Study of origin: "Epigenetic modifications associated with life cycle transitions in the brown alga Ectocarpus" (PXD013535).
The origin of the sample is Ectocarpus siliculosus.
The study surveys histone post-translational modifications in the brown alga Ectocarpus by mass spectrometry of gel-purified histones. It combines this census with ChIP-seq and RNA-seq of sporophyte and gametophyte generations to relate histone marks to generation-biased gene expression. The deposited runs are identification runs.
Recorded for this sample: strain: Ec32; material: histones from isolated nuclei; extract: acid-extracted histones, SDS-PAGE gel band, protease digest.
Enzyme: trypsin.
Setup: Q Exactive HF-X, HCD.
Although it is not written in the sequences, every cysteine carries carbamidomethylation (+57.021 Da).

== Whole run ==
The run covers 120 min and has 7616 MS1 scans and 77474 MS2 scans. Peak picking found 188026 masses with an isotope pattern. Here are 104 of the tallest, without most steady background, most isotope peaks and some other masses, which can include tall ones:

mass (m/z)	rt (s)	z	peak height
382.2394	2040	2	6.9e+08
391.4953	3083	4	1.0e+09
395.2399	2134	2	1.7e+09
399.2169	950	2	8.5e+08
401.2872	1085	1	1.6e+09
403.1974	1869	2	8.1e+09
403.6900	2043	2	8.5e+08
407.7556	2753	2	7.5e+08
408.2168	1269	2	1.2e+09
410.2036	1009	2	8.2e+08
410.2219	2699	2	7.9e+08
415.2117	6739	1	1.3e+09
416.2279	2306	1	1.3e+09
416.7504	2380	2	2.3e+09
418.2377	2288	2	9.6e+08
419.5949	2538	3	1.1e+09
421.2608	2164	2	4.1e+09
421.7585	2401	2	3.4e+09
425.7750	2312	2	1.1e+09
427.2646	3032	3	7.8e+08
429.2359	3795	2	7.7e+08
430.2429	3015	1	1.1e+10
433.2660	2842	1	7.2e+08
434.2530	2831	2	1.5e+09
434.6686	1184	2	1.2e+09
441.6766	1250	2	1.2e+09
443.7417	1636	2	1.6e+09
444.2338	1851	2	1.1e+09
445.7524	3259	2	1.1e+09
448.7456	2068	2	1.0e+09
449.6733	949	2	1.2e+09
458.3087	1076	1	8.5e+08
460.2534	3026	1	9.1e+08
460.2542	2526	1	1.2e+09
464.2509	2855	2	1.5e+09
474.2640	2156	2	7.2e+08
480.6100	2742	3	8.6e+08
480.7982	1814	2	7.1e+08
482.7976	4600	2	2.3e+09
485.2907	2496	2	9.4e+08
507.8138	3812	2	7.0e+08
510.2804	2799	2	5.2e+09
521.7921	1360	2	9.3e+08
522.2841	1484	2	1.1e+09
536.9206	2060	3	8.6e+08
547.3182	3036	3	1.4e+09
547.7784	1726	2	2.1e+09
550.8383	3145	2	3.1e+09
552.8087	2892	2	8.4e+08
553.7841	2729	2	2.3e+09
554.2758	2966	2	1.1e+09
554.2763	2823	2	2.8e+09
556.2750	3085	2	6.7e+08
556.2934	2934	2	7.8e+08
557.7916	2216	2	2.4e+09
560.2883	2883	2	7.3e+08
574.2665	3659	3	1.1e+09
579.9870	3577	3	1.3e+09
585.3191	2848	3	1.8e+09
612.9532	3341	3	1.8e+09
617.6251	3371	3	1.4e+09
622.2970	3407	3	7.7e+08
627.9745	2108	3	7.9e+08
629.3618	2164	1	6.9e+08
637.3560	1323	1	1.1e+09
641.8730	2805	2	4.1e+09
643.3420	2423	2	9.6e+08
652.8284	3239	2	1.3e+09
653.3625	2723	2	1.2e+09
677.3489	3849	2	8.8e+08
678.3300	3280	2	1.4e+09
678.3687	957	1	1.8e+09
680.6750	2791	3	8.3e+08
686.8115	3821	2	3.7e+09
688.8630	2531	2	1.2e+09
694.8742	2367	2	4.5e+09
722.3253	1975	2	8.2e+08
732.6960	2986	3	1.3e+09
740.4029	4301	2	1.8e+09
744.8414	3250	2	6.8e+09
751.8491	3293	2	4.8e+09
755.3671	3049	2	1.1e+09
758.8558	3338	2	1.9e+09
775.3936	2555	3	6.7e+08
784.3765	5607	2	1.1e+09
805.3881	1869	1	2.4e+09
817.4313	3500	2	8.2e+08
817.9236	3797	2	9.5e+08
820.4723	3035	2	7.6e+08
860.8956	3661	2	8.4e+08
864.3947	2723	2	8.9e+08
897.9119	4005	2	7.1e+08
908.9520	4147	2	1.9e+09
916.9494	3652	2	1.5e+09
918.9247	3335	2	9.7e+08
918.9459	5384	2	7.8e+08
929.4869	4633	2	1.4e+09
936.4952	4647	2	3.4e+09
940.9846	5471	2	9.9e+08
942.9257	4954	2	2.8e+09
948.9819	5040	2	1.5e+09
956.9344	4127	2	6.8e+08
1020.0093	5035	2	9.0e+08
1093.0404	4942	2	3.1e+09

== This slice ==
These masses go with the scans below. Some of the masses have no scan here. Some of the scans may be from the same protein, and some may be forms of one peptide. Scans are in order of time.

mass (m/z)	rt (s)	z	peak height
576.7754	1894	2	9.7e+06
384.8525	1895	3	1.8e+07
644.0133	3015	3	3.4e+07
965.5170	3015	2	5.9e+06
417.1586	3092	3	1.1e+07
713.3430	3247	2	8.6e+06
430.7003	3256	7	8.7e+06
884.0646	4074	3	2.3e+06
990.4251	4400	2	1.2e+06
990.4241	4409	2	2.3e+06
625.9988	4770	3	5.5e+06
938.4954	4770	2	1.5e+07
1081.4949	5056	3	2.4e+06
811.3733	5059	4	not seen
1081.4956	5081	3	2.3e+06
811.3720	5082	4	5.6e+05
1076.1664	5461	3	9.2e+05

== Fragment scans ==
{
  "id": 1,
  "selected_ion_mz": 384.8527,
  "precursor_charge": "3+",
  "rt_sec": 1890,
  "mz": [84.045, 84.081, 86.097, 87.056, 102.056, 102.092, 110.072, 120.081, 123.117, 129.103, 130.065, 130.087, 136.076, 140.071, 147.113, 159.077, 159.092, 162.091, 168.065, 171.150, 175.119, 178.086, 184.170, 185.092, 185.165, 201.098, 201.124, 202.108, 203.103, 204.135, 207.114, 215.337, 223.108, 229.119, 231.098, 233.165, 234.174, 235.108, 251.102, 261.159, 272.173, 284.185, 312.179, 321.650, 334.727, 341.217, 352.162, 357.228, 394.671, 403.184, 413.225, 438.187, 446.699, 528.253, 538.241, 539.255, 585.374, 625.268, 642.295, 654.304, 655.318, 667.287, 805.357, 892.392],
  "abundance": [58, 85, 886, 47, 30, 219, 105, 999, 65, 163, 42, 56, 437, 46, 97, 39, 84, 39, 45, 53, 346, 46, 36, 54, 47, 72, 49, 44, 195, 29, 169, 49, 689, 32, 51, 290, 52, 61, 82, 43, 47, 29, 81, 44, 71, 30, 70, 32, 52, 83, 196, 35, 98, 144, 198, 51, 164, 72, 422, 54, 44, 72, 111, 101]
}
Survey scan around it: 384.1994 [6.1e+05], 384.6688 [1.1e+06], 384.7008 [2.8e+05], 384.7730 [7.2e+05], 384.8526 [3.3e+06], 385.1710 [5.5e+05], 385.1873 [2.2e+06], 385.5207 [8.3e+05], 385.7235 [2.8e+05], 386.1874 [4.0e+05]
Marked peaks: y_1 +R (175.119) | y_2 +H (312.179) | y_3 +T (413.225) | y_3 2+ (207.114) | y_4 +D (528.253) | y_5 +N (642.295) | y_5 2+ (321.650) | y_6 +Y (805.357) | y_6 2+ (403.184) | y_7 +S (892.392) | y_7 2+ (446.699) | b_2 +LF (261.159) | y_5-NH3 (625.268) | y_6-NH3 2+ (394.671) | y_7-NH3 2+ (438.187) | a_2 (233.165) | int SY-CO (223.108) | int FS (235.108) | int SY (251.102) | immonium L/I (86.097) | immonium N (87.056) | immonium H (110.072) | immonium F (120.081) | immonium Y (136.076)
Rank 1: LFSYNDTHR
Posterior probability: 0.99
Protein: Catalase (CAT, D7G1K9)

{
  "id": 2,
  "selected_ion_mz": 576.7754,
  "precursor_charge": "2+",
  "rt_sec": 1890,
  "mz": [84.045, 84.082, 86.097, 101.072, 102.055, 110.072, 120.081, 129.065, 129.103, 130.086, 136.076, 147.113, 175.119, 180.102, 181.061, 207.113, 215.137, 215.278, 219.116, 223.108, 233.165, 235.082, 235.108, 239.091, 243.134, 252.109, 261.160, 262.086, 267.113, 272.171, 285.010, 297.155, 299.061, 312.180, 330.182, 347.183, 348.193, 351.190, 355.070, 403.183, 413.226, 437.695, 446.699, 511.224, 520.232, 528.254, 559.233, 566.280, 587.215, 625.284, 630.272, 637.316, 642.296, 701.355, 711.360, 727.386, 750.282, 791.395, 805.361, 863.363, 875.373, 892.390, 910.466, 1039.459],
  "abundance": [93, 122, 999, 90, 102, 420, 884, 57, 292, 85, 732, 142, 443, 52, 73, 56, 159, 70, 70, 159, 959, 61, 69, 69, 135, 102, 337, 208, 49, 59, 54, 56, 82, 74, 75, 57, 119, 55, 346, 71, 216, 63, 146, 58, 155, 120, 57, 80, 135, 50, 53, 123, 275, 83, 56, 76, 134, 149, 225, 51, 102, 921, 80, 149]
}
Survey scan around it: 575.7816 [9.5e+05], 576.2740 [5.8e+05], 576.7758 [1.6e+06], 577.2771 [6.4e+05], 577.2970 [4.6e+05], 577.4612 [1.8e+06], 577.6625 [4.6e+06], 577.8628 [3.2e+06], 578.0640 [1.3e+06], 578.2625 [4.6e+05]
The same neutral mass as scan 1, in a different charge state and at about the same time. Recurring here: scan 1's y_2, y_3, y_4, y_5, y_6, y_6 2+, y_7 and y_7 2+.
Marked peaks: y_1 +R (175.119) | y_2 +H (312.180) | y_3 +T (413.226) | y_4 +D (528.254) | y_5 +N (642.296) | y_6 +Y (805.361) | y_6 2+ (403.183) | y_7 +S (892.390) | y_7 2+ (446.699) | y_8 +F (1039.459) | y_8 2+ (520.232) | b_2 +LF (261.160) | b_3 +S (348.193) | y_4-NH3 (511.224) | y_7-NH3 (875.373) | y_7-H2O 2+ (437.695) | b_3-H2O (330.182) | a_2 (233.165) | int FS-CO (207.113) | int FS (235.108) | immonium L/I (86.097) | immonium H (110.072) | immonium F (120.081) | immonium Y (136.076)
Rank 1: LFSYNDTHR
Posterior probability: 0.99
Protein: Catalase (CAT, D7G1K9)

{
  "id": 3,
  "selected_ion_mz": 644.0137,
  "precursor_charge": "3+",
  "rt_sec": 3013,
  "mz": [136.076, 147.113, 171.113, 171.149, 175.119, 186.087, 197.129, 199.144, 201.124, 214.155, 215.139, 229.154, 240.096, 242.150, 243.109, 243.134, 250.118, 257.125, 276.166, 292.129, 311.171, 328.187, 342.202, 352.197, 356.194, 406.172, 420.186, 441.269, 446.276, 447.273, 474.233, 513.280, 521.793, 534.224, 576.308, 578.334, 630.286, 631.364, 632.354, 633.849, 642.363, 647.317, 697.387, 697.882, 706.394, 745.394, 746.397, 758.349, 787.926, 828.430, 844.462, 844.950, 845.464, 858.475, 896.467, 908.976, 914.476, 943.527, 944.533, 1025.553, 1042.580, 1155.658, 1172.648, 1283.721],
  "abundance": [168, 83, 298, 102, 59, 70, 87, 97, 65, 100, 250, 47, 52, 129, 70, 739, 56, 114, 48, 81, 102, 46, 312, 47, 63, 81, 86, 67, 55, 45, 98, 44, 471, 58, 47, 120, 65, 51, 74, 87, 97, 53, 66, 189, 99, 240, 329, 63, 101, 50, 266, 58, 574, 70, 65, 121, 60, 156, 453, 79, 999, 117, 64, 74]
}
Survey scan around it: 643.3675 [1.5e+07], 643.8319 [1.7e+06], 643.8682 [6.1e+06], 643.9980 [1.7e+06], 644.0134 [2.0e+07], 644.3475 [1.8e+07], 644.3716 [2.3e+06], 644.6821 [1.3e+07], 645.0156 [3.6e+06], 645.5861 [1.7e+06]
Marked peaks: y_1 +K (147.113) | y_5 (576.308) | y_9 (1042.580) | y_9 2+ (521.793) | y_10 +I (1155.658) | y_10 2+ (578.334) | y_11 +Q (1283.721) | y_11 2+ (642.363) | y_12 2+ +Q (706.394) | y_13 2+ +Y (787.926) | y_14 2+ +N (844.950) | y_16 2+ +GA (908.976) | b_2 +LG (171.113) | b_3 +A (242.150) | b_4 +N (356.194) | b_6 +YQ (647.317) | y_2-NH3 (201.124) | y_9-NH3 (1025.553) | y_9-NH3 2+ (513.280) | y_11-NH3 2+ (633.849) | y_12-NH3 2+ (697.882) | b_6-NH3 (630.286) | b_7-NH3 (758.349) | a_3 (214.155) | int AN (186.087) | int PV (197.129) | int GAN (243.109) | int QQ (257.125) | int YQ (292.129) | int PVN (311.171) | int NYQ (406.172) | int YQQ (420.186) | immonium Y (136.076)
Rank 1: LGANYQQIPVNRPFNAK
Posterior probability: 0.99
Protein: Catalase (CAT, D7G1K9)

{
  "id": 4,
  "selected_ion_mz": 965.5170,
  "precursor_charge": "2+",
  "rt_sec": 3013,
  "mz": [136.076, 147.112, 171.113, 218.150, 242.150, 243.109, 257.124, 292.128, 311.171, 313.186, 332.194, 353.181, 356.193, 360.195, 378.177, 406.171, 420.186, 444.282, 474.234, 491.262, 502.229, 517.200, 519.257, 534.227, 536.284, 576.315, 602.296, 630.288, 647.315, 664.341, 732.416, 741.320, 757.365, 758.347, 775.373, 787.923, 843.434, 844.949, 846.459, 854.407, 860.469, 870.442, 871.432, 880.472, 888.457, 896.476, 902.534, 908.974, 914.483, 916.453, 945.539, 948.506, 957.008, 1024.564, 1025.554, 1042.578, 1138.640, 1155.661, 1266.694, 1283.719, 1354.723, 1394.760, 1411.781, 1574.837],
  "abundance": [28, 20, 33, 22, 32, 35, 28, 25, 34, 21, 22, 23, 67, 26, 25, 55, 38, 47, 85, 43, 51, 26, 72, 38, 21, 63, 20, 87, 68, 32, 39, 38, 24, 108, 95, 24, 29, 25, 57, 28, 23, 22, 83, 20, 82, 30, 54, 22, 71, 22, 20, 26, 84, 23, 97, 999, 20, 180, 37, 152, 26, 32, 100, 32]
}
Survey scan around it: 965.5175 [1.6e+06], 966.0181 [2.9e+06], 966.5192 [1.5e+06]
The same neutral mass as scan 3, in a different charge state and at about the same time. The peaks in common include scan 3's y_1, y_5, y_9, y_10, y_11, y_13 2+, y_14 2+ and y_16 2+.
Marked peaks: y_1 +K (147.112) | y_2 +A (218.150) | y_3 +N (332.194) | y_5 +PF (576.315) | y_6 +R (732.416) | y_7 +N (846.459) | y_9 +PV (1042.578) | y_10 +I (1155.661) | y_11 +Q (1283.719) | y_12 +Q (1411.781) | y_13 +Y (1574.837) | y_13 2+ (787.923) | y_14 2+ +N (844.949) | y_15 2+ +A (880.472) | y_16 2+ +G (908.974) | b_2 +LG (171.113) | b_3 +A (242.150) | b_4 +N (356.193) | b_5 +Y (519.257) | b_6 +Q (647.315) | b_7 +Q (775.373) | b_8 +I (888.457) | b_12 (1354.723) | y_9-NH3 (1025.554) | y_10-NH3 (1138.640) | y_11-NH3 (1266.694) | y_12-NH3 (1394.760) | b_5-NH3 (502.229) | b_6-NH3 (630.288) | b_7-H2O (757.365) | b_7-NH3 (758.347) | b_8-H2O (870.442) | b_8-NH3 (871.432) | a_5 (491.262) | a_8 (860.469) | prec-NH3 2+ (957.008) | int GAN (243.109) | int QQ (257.124) | int YQ (292.128) | int PVN (311.171) | int NYQ (406.171) | int YQQ (420.186) | int NYQQ (534.227) | immonium Y (136.076)
Rank 1: LGANYQQIPVNRPFNAK
Posterior probability: 0.99
Protein: Catalase (CAT, D7G1K9)

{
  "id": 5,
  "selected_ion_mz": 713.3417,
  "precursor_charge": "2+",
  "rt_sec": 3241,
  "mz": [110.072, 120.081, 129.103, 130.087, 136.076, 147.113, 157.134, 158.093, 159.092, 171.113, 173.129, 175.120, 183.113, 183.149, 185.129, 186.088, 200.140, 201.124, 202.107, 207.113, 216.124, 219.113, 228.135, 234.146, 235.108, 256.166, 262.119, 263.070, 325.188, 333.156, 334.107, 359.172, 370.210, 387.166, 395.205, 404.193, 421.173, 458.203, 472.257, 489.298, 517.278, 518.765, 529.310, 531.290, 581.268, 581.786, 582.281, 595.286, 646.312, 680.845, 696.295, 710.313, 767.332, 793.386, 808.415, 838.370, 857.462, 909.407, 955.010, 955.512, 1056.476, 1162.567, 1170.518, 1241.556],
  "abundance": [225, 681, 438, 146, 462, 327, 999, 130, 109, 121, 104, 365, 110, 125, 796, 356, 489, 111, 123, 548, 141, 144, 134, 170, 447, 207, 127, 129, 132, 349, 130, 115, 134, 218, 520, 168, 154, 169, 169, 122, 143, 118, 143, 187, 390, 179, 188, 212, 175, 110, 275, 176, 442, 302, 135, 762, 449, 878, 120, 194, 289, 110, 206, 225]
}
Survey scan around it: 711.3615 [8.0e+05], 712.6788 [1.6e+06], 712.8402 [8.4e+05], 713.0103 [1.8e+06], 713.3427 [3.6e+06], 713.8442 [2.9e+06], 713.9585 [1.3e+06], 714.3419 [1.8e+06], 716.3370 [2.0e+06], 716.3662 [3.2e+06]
Marked peaks: y_1 +R (175.120) | y_3 +YG (395.205) | y_5 +AD (581.268) | y_6 +D (696.295) | y_7 +A (767.332) | y_8 +A (838.370) | y_9 +A (909.407) | y_10 +F (1056.476) | y_11 +N (1170.518) | y_12 +A (1241.556) | b_2 +AI (185.129) | b_3 +A (256.166) | b_4 +N (370.210) | b_5 +F (517.278) | y_1-NH3 (158.093) | a_2 (157.134) | int AN (186.088) | int FA (219.113) | int NF (262.119) | int ANF (333.156) | int ANFA (404.193) | immonium F (120.081) | immonium Y (136.076)
Rank 1: AIANFAAADADYGR
Posterior probability: 0.99
Protein: Catalase (CAT, D7G1K9)

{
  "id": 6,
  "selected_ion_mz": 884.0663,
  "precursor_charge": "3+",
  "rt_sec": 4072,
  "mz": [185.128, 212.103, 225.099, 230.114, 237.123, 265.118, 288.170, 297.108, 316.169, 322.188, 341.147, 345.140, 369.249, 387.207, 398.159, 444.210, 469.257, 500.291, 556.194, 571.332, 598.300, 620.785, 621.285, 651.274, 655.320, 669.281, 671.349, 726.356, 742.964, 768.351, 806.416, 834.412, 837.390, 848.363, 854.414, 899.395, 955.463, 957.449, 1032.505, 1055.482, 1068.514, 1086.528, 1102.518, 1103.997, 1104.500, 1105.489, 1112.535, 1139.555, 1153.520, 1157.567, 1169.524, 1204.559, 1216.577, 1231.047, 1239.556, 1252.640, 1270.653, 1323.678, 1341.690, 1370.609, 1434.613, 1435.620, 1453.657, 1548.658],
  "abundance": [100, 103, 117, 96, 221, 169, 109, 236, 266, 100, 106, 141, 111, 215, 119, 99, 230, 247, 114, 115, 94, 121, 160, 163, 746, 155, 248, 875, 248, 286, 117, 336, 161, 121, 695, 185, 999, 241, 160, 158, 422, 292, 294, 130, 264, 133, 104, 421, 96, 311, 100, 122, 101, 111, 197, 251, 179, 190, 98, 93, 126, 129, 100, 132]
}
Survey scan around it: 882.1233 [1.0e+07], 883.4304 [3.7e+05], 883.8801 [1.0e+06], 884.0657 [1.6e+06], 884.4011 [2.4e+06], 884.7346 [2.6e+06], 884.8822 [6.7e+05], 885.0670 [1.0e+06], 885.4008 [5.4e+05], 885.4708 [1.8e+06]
Marked peaks: y_2 +FR (322.188) | y_3 +F (469.257) | y_4 +E (598.300) | y_5 +G (655.320) | y_6 +A (726.356) | y_7 +Q (854.414) | y_8 +T (955.463) | y_10 +NF (1216.577) | y_19 2+ (1103.997) | y_20 2+ +V (1153.520) | y_22 2+ +GD (1239.556) | b_3 +ATG (230.114) | b_4 +D (345.140) | b_5 +V (444.210) | b_7 +AR (671.349) | b_8 +Y (834.412) | b_10 +PT (1032.505) | b_12 +GD (1204.559) | b_14 +DD (1434.613) | b_15 +N (1548.658) | b_16 2+ +F (848.363) | y_7-NH3 (837.390) | y_22-NH3 2+ (1231.047) | b_3-H2O (212.103) | a_8 (806.416) | y_19 2+ 13C (1104.500) | b_14 13C (1435.620)
Rank 1: ATGDVARYPTGDDDNFTQAGEFFR
Posterior probability: 0.99
Protein: Catalase (CAT, D7G1K9)

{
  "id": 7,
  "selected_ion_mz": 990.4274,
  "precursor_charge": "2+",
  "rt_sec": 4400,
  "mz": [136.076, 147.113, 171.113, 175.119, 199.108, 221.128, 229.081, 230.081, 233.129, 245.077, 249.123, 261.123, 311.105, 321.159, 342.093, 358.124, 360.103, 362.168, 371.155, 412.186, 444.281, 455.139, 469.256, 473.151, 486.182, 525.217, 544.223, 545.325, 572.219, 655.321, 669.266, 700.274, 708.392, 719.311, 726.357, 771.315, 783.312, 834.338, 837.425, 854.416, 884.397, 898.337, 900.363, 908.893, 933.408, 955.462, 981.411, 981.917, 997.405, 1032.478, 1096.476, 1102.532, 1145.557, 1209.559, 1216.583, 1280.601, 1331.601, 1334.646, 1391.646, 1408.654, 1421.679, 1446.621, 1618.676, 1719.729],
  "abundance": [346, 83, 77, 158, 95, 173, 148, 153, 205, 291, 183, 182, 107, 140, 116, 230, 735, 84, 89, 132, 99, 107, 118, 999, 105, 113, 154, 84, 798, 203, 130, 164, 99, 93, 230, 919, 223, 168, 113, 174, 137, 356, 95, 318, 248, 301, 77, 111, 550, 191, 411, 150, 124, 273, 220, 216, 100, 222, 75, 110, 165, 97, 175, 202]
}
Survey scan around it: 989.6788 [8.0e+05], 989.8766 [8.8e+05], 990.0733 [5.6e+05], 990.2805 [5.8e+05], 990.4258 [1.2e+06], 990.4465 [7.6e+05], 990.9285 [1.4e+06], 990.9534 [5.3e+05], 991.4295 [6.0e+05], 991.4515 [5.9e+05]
Relative to scan 6, this peptide measures about 670.34 Da lighter. The peaks in common include scan 6's y_3, y_5, y_6, y_7, y_8 and y_10. Shifted by that mass: that scan's b_10 to 362.168 (b_3 here).
Marked peaks: y_1 +R (175.119) | y_3 +FF (469.256) | y_5 +GE (655.321) | y_6 +A (726.357) | y_7 +Q (854.416) | y_8 +T (955.462) | y_9 +F (1102.532) | y_10 +N (1216.583) | y_11 +D (1331.601) | y_12 +D (1446.621) | y_14 +GD (1618.676) | y_15 +T (1719.729) | y_16 2+ +P (908.893) | b_2 +YP (261.123) | b_3 +T (362.168) | a_2 (233.129) | prec-H2O 2+ (981.411) | prec-NH3 2+ (981.917) | int PTGD (371.155) | int PTGDD (486.182) | immonium Y (136.076)
Rank 1: YPTGDDDNFTQAGEFFR
Posterior probability: 0.99
Protein: Catalase (CAT, D7G1K9)
Probable co-eluting peptide: TFYM(ox)SPDDAVEYGLIDK (2+), giving y_1 (147.113) | b_2 (249.123) | b_3 (412.186) | y_6 (708.392) | y_12 (1334.646) | y_13 (1421.679)

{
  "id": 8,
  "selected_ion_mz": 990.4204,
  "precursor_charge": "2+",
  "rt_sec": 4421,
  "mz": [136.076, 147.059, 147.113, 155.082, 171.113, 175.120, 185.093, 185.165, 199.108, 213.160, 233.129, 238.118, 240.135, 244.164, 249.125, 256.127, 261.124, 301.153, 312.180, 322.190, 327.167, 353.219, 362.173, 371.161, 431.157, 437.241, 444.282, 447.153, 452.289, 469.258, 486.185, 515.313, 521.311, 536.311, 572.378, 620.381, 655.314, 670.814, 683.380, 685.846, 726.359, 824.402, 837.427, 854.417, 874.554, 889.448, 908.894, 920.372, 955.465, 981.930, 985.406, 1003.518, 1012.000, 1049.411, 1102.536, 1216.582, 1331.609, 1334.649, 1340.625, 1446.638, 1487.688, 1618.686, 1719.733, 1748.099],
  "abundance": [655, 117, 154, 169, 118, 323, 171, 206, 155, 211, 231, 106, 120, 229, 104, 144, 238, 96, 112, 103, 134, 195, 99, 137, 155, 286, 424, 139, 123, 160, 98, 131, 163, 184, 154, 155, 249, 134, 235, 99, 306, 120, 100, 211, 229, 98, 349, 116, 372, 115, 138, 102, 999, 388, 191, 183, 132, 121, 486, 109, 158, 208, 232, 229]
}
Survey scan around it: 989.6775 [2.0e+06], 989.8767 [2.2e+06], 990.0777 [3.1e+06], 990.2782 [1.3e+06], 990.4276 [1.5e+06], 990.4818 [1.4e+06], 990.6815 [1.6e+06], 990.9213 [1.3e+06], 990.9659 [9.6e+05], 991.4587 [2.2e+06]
Same precursor as scan 7 and at about the same time. Recurring here: scan 7's y_8, y_9, y_10, y_11, y_12, y_14, y_15 and y_16 2+.
Marked peaks: y_1 +R (175.120) | y_2 +F (322.190) | y_3 +F (469.258) | y_6 +AGE (726.359) | y_7 +Q (854.417) | y_8 +T (955.465) | y_9 +F (1102.536) | y_10 +N (1216.582) | y_11 +D (1331.609) | y_12 +D (1446.638) | y_14 +GD (1618.686) | y_15 +T (1719.733) | y_16 2+ +P (908.894) | b_2 +YP (261.124) | b_3 +T (362.173) | a_2 (233.129) | int TQA (301.153) | int PTGD (371.161) | int PTGDD (486.185) | immonium Y (136.076)
Rank 1: YPTGDDDNFTQAGEFFR
Posterior probability: 0.99
Protein: Catalase (CAT, D7G1K9)

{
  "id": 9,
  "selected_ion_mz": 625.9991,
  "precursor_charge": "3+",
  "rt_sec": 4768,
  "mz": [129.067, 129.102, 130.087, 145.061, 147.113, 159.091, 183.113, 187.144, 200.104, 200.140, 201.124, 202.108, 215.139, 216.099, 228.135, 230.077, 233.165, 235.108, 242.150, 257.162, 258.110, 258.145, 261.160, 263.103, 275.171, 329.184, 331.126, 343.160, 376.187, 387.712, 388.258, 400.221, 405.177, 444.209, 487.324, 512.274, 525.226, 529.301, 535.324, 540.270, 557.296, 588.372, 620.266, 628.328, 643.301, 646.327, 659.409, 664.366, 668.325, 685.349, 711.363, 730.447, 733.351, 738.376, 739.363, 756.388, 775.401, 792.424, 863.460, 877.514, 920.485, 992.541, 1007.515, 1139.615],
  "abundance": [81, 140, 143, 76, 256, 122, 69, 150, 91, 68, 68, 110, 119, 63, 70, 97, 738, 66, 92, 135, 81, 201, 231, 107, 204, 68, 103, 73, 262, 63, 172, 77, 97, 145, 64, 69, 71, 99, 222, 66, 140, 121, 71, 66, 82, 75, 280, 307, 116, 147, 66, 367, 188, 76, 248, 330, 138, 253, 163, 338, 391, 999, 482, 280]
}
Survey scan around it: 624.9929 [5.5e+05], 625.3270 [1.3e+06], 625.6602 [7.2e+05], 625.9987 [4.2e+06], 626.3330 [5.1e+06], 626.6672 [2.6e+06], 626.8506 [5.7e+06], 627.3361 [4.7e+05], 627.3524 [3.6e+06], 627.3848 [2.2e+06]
Marked peaks: y_1 +K (147.113) | y_2 +Q (275.171) | y_3 +I (388.258) | y_4 +F (535.324) | y_5 +E (664.366) | y_6 +Q (792.424) | y_7 +A (863.460) | y_8 +G (920.485) | y_9 +S (1007.515) | b_2 +LT (215.139) | b_4 +DN (444.209) | b_5 +I (557.296) | b_6 +A (628.328) | b_7 +G (685.349) | b_8 +A (756.388) | y_1-H2O (129.102) | y_1-NH3 (130.087) | y_2-H2O (257.162) | y_2-NH3 (258.145) | y_6-NH3 (775.401) | y_6-H2O 2+ (387.712) | b_5-NH3 (540.270) | b_7-NH3 (668.325) | b_8-H2O (738.376) | b_8-NH3 (739.363) | a_2 (187.144) | a_5 (529.301) | int AG (129.067) | int SG (145.061) | int LS-H2O (183.113) | int AQ (200.104) | int NI-CO (200.140) | int LS (201.124) | int SGA (216.099) | int NI (228.135) | int DN (230.077) | int IQ (242.150) | int QE (258.110) | int GALS (329.184) | int TDN (331.126) | int DNI (343.160) | int QEF (405.177)
Rank 1: LTDNIAGALSGAQEFIQK
Posterior probability: 0.99
Protein: Catalase (CAT, D7G1K9)
Probable co-eluting peptide: IFDFAATNLIK (2+), giving b_2 (261.160) | b_3 (376.187) | y_4 (487.324) | y_5 (588.372) | y_6 (659.409) | y_7 (730.447) | y_8 (877.514) | y_9 (992.541) | y_10 (1139.615)

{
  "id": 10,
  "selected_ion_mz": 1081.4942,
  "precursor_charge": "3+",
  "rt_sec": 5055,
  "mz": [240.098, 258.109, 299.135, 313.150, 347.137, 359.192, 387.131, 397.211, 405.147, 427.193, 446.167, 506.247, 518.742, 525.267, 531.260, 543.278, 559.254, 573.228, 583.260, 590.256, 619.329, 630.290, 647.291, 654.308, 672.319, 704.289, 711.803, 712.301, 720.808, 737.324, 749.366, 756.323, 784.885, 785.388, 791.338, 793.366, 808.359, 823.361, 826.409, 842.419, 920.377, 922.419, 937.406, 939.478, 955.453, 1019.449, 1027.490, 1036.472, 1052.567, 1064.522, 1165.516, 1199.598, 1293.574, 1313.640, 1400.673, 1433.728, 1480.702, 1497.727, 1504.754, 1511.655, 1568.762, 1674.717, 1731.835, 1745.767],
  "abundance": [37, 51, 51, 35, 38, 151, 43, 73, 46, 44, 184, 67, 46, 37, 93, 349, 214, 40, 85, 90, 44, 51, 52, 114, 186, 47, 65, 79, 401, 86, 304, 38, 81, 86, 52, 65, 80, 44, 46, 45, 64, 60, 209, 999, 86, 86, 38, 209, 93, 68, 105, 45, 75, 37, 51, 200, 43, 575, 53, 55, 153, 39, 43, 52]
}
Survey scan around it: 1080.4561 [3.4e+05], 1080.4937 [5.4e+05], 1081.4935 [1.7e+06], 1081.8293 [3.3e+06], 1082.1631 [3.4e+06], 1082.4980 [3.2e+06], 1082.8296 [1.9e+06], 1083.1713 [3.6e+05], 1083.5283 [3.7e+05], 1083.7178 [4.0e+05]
Marked peaks: y_3 +PDK (359.192) | y_5 +PS (543.278) | y_6 +E (672.319) | y_8 +GI (842.419) | y_9 +P (939.478) | y_10 +I (1052.567) | y_11 +M(ox) (1199.598) | y_12 +N (1313.640) | y_13 +S (1400.673) | y_14 +P (1497.727) | y_14 2+ (749.366) | y_15 +A (1568.762) | y_15 2+ (784.885) | y_16 +Y (1731.835) | b_3 +NPT (313.150) | b_4 +N (427.193) | b_5 +Y (590.256) | b_6 +F (737.324) | b_7 +A (808.359) | b_8 +E (937.406) | b_9 +V (1036.472) | b_10 +E (1165.516) | b_11 +Q (1293.574) | b_13 +M(ox)A (1511.655) | b_14 +Y (1674.717) | y_5-H2O (525.267) | y_6-H2O (654.308) | y_14-CH4SO (1433.728) | y_14-NH3 (1480.702) | y_15-CH4SO (1504.754) | b_5-NH3 (573.228) | b_7-NH3 (791.338) | b_8-NH3 (920.377) | b_9-NH3 (1019.449) | int EQ-H2O (240.098) | int EQ (258.109) | int PSN (299.135) | int QM(ox)A (347.137) | int EQM(ox)-H2O (387.131) | int PGIE (397.211) | int EQM(ox) (405.147) | int PSNM(ox) (446.167) | int PSNM(ox)I (559.254) | y_15 2+ 13C (785.388)
Rank 1: NPTNYFAEVEQM(ox)AYAPSNM(ox)IPGIEPSPDK
Posterior probability: 0.99
Protein: Catalase (CAT, D7G1K9)

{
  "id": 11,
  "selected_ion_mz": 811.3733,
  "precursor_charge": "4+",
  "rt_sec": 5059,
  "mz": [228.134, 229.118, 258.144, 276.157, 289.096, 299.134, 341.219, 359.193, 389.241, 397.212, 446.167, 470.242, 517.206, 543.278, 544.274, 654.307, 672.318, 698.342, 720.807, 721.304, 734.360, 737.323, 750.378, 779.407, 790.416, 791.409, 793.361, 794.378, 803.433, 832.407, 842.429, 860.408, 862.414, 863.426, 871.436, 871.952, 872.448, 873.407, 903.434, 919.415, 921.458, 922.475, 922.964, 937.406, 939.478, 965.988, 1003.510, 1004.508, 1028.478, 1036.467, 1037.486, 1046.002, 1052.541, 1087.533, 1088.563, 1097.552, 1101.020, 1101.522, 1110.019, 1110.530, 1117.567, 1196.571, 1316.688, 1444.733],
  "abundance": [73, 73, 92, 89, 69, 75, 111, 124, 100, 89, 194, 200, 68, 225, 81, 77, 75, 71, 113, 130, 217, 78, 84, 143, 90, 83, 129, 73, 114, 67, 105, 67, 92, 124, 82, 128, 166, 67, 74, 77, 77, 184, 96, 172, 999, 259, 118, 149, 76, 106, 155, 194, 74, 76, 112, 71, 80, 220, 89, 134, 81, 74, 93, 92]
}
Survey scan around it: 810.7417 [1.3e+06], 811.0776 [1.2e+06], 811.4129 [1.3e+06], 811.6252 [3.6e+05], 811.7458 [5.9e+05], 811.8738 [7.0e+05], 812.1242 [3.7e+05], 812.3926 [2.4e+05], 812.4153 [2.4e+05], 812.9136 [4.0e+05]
The same neutral mass as scan 10, in a different charge state and at about the same time. The peaks in common include scan 10's b_6, b_8, b_9, y_3, y_5, y_6, y_8 and y_9.
Marked peaks: y_3 +PDK (359.193) | y_5 +PS (543.278) | y_6 +E (672.318) | y_8 +GI (842.429) | y_9 +P (939.478) | y_9 2+ (470.242) | b_6 (737.323) | b_8 +AE (937.406) | b_9 +V (1036.467) | y_6-H2O (654.307) | y_9-H2O (921.458) | int PSN (299.134) | int PSNM(ox) (446.167)
Rank 1: NPTNYFAEVEQM(ox)AYAPSNM(ox)IPGIEPSPDK
Posterior probability: 0.90
Protein: Catalase (CAT, D7G1K9)

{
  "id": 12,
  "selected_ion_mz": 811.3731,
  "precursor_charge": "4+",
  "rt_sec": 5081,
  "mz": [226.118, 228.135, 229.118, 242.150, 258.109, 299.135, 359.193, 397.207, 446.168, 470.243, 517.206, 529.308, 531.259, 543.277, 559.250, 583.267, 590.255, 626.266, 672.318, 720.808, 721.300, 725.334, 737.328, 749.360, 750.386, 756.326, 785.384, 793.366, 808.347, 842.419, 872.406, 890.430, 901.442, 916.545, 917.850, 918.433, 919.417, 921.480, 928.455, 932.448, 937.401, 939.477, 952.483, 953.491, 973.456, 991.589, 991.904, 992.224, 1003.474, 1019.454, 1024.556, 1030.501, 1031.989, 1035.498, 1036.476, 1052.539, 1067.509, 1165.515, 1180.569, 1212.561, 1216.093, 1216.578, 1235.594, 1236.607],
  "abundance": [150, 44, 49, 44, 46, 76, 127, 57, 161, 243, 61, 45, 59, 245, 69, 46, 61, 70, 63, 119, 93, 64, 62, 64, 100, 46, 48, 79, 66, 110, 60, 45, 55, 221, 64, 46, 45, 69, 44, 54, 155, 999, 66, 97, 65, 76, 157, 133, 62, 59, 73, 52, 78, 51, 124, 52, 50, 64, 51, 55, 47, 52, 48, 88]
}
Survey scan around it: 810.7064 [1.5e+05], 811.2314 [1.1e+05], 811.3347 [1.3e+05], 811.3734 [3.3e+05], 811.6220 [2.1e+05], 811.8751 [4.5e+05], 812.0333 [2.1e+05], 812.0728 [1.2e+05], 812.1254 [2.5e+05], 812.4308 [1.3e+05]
The same precursor as scan 11 and at about the same time. Recurring here: scan 11's b_8, b_9, y_3, y_5, y_6, y_8, y_9 and y_9 2+.
Marked peaks: y_3 +PDK (359.193) | y_5 +PS (543.277) | y_6 +E (672.318) | y_8 +GI (842.419) | y_9 +P (939.477) | y_9 2+ (470.243) | y_14 2+ (749.360) | b_5 (590.255) | b_6 +F (737.328) | b_8 +AE (937.401) | b_9 +V (1036.476) | b_10 +E (1165.515) | y_9-H2O (921.480) | b_9-NH3 (1019.454) | int EV (229.118) | int EQ (258.109) | int PSN (299.135) | int PGIE (397.207) | int PSNM(ox) (446.168) | int PSNM(ox)I (559.250)
Rank 1: NPTNYFAEVEQM(ox)AYAPSNM(ox)IPGIEPSPDK
Posterior probability: 0.90
Protein: Catalase (CAT, D7G1K9)

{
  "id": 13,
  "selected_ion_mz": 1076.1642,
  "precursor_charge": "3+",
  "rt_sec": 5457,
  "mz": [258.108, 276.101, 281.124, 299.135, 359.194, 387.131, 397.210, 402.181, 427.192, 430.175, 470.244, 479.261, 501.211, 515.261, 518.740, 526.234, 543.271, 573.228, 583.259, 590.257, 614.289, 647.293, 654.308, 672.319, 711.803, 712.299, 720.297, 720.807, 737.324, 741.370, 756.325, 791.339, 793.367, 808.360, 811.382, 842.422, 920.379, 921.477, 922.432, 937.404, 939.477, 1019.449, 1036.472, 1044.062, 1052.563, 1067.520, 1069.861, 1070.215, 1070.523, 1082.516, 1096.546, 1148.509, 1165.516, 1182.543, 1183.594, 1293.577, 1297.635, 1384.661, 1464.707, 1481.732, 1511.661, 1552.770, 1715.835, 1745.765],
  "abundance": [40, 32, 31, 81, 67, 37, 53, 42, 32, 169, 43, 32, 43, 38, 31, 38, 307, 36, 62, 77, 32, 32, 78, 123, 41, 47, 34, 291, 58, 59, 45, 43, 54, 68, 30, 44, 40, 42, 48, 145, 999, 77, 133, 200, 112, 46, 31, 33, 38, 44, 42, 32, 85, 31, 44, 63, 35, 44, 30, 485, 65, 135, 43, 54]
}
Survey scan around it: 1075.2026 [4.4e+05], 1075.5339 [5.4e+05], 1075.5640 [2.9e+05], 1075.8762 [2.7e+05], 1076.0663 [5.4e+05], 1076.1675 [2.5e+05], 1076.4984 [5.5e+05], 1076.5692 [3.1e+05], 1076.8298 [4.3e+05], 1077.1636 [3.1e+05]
Compared with scan 10, this peptide measures about 15.99 Da lighter. The peaks in common include that scan's b_11, b_13, y_3, y_5, y_6, y_8, y_9 and y_10. Shifted by that mass, divided by the ion's charge: that scan's y_11 to 1183.594, y_12 to 1297.635, y_13 to 1384.661, y_14 to 1481.732, y_14 2+ to 741.370.
Marked peaks: y_3 +PDK (359.194) | y_5 +PS (543.271) | y_6 +E (672.319) | y_8 +GI (842.422) | y_9 +P (939.477) | y_9 2+ (470.244) | y_10 +I (1052.563) | y_11 +M (1183.594) | y_12 +N (1297.635) | y_13 +S (1384.661) | y_14 +P (1481.732) | y_14 2+ (741.370) | y_15 +A (1552.770) | y_16 +Y (1715.835) | b_4 (427.192) | b_5 +Y (590.257) | b_6 +F (737.324) | b_7 +A (808.360) | b_8 +E (937.404) | b_9 +V (1036.472) | b_10 +E (1165.516) | b_11 +Q (1293.577) | b_13 +M(ox)A (1511.661) | b_15 +YA (1745.765) | y_6-H2O (654.308) | y_9-H2O (921.477) | y_14-NH3 (1464.707) | b_5-NH3 (573.228) | b_6-NH3 (720.297) | b_7-NH3 (791.339) | b_8-NH3 (920.379) | b_9-NH3 (1019.449) | int EQ (258.108) | int QM(ox) (276.101) | int PSN-H2O (281.124) | int PSN (299.135) | int PGIE (397.210) | int PSNM (430.175)
Rank 1: NPTNYFAEVEQM(ox)AYAPSNMIPGIEPSPDK
Posterior probability: 0.99
Protein: Catalase (CAT, D7G1K9)

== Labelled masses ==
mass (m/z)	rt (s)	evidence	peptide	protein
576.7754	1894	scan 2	LFSYNDTHR	CAT
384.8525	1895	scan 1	LFSYNDTHR	CAT
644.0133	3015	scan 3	LGANYQQIPVNRPFNAK	CAT
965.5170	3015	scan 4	LGANYQQIPVNRPFNAK	CAT
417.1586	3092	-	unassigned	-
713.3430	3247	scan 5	AIANFAAADADYGR	CAT
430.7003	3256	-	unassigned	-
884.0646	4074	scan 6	ATGDVARYPTGDDDNFTQAGEFFR	CAT
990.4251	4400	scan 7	YPTGDDDNFTQAGEFFR	CAT
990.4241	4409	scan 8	YPTGDDDNFTQAGEFFR	CAT
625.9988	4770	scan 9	LTDNIAGALSGAQEFIQK	CAT
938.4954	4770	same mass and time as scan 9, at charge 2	LTDNIAGALSGAQEFIQK	CAT
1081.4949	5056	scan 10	NPTNYFAEVEQM(ox)AYAPSNM(ox)IPGIEPSPDK	CAT
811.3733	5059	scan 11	NPTNYFAEVEQM(ox)AYAPSNM(ox)IPGIEPSPDK	CAT
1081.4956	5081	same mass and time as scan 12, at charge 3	NPTNYFAEVEQM(ox)AYAPSNM(ox)IPGIEPSPDK	CAT
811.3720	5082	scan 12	NPTNYFAEVEQM(ox)AYAPSNM(ox)IPGIEPSPDK	CAT
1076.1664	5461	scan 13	NPTNYFAEVEQM(ox)AYAPSNMIPGIEPSPDK	CAT

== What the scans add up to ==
- Scans 1, 2, 3, 4, 5, 6, 7, 8, 9, 10, 11, 12 and 13: 7 peptides of Catalase (CAT, D7G1K9). These scans cover residues 318-346, 352-360, 363-379, 424-447, 458-475 and 477-490 of its 538 residues.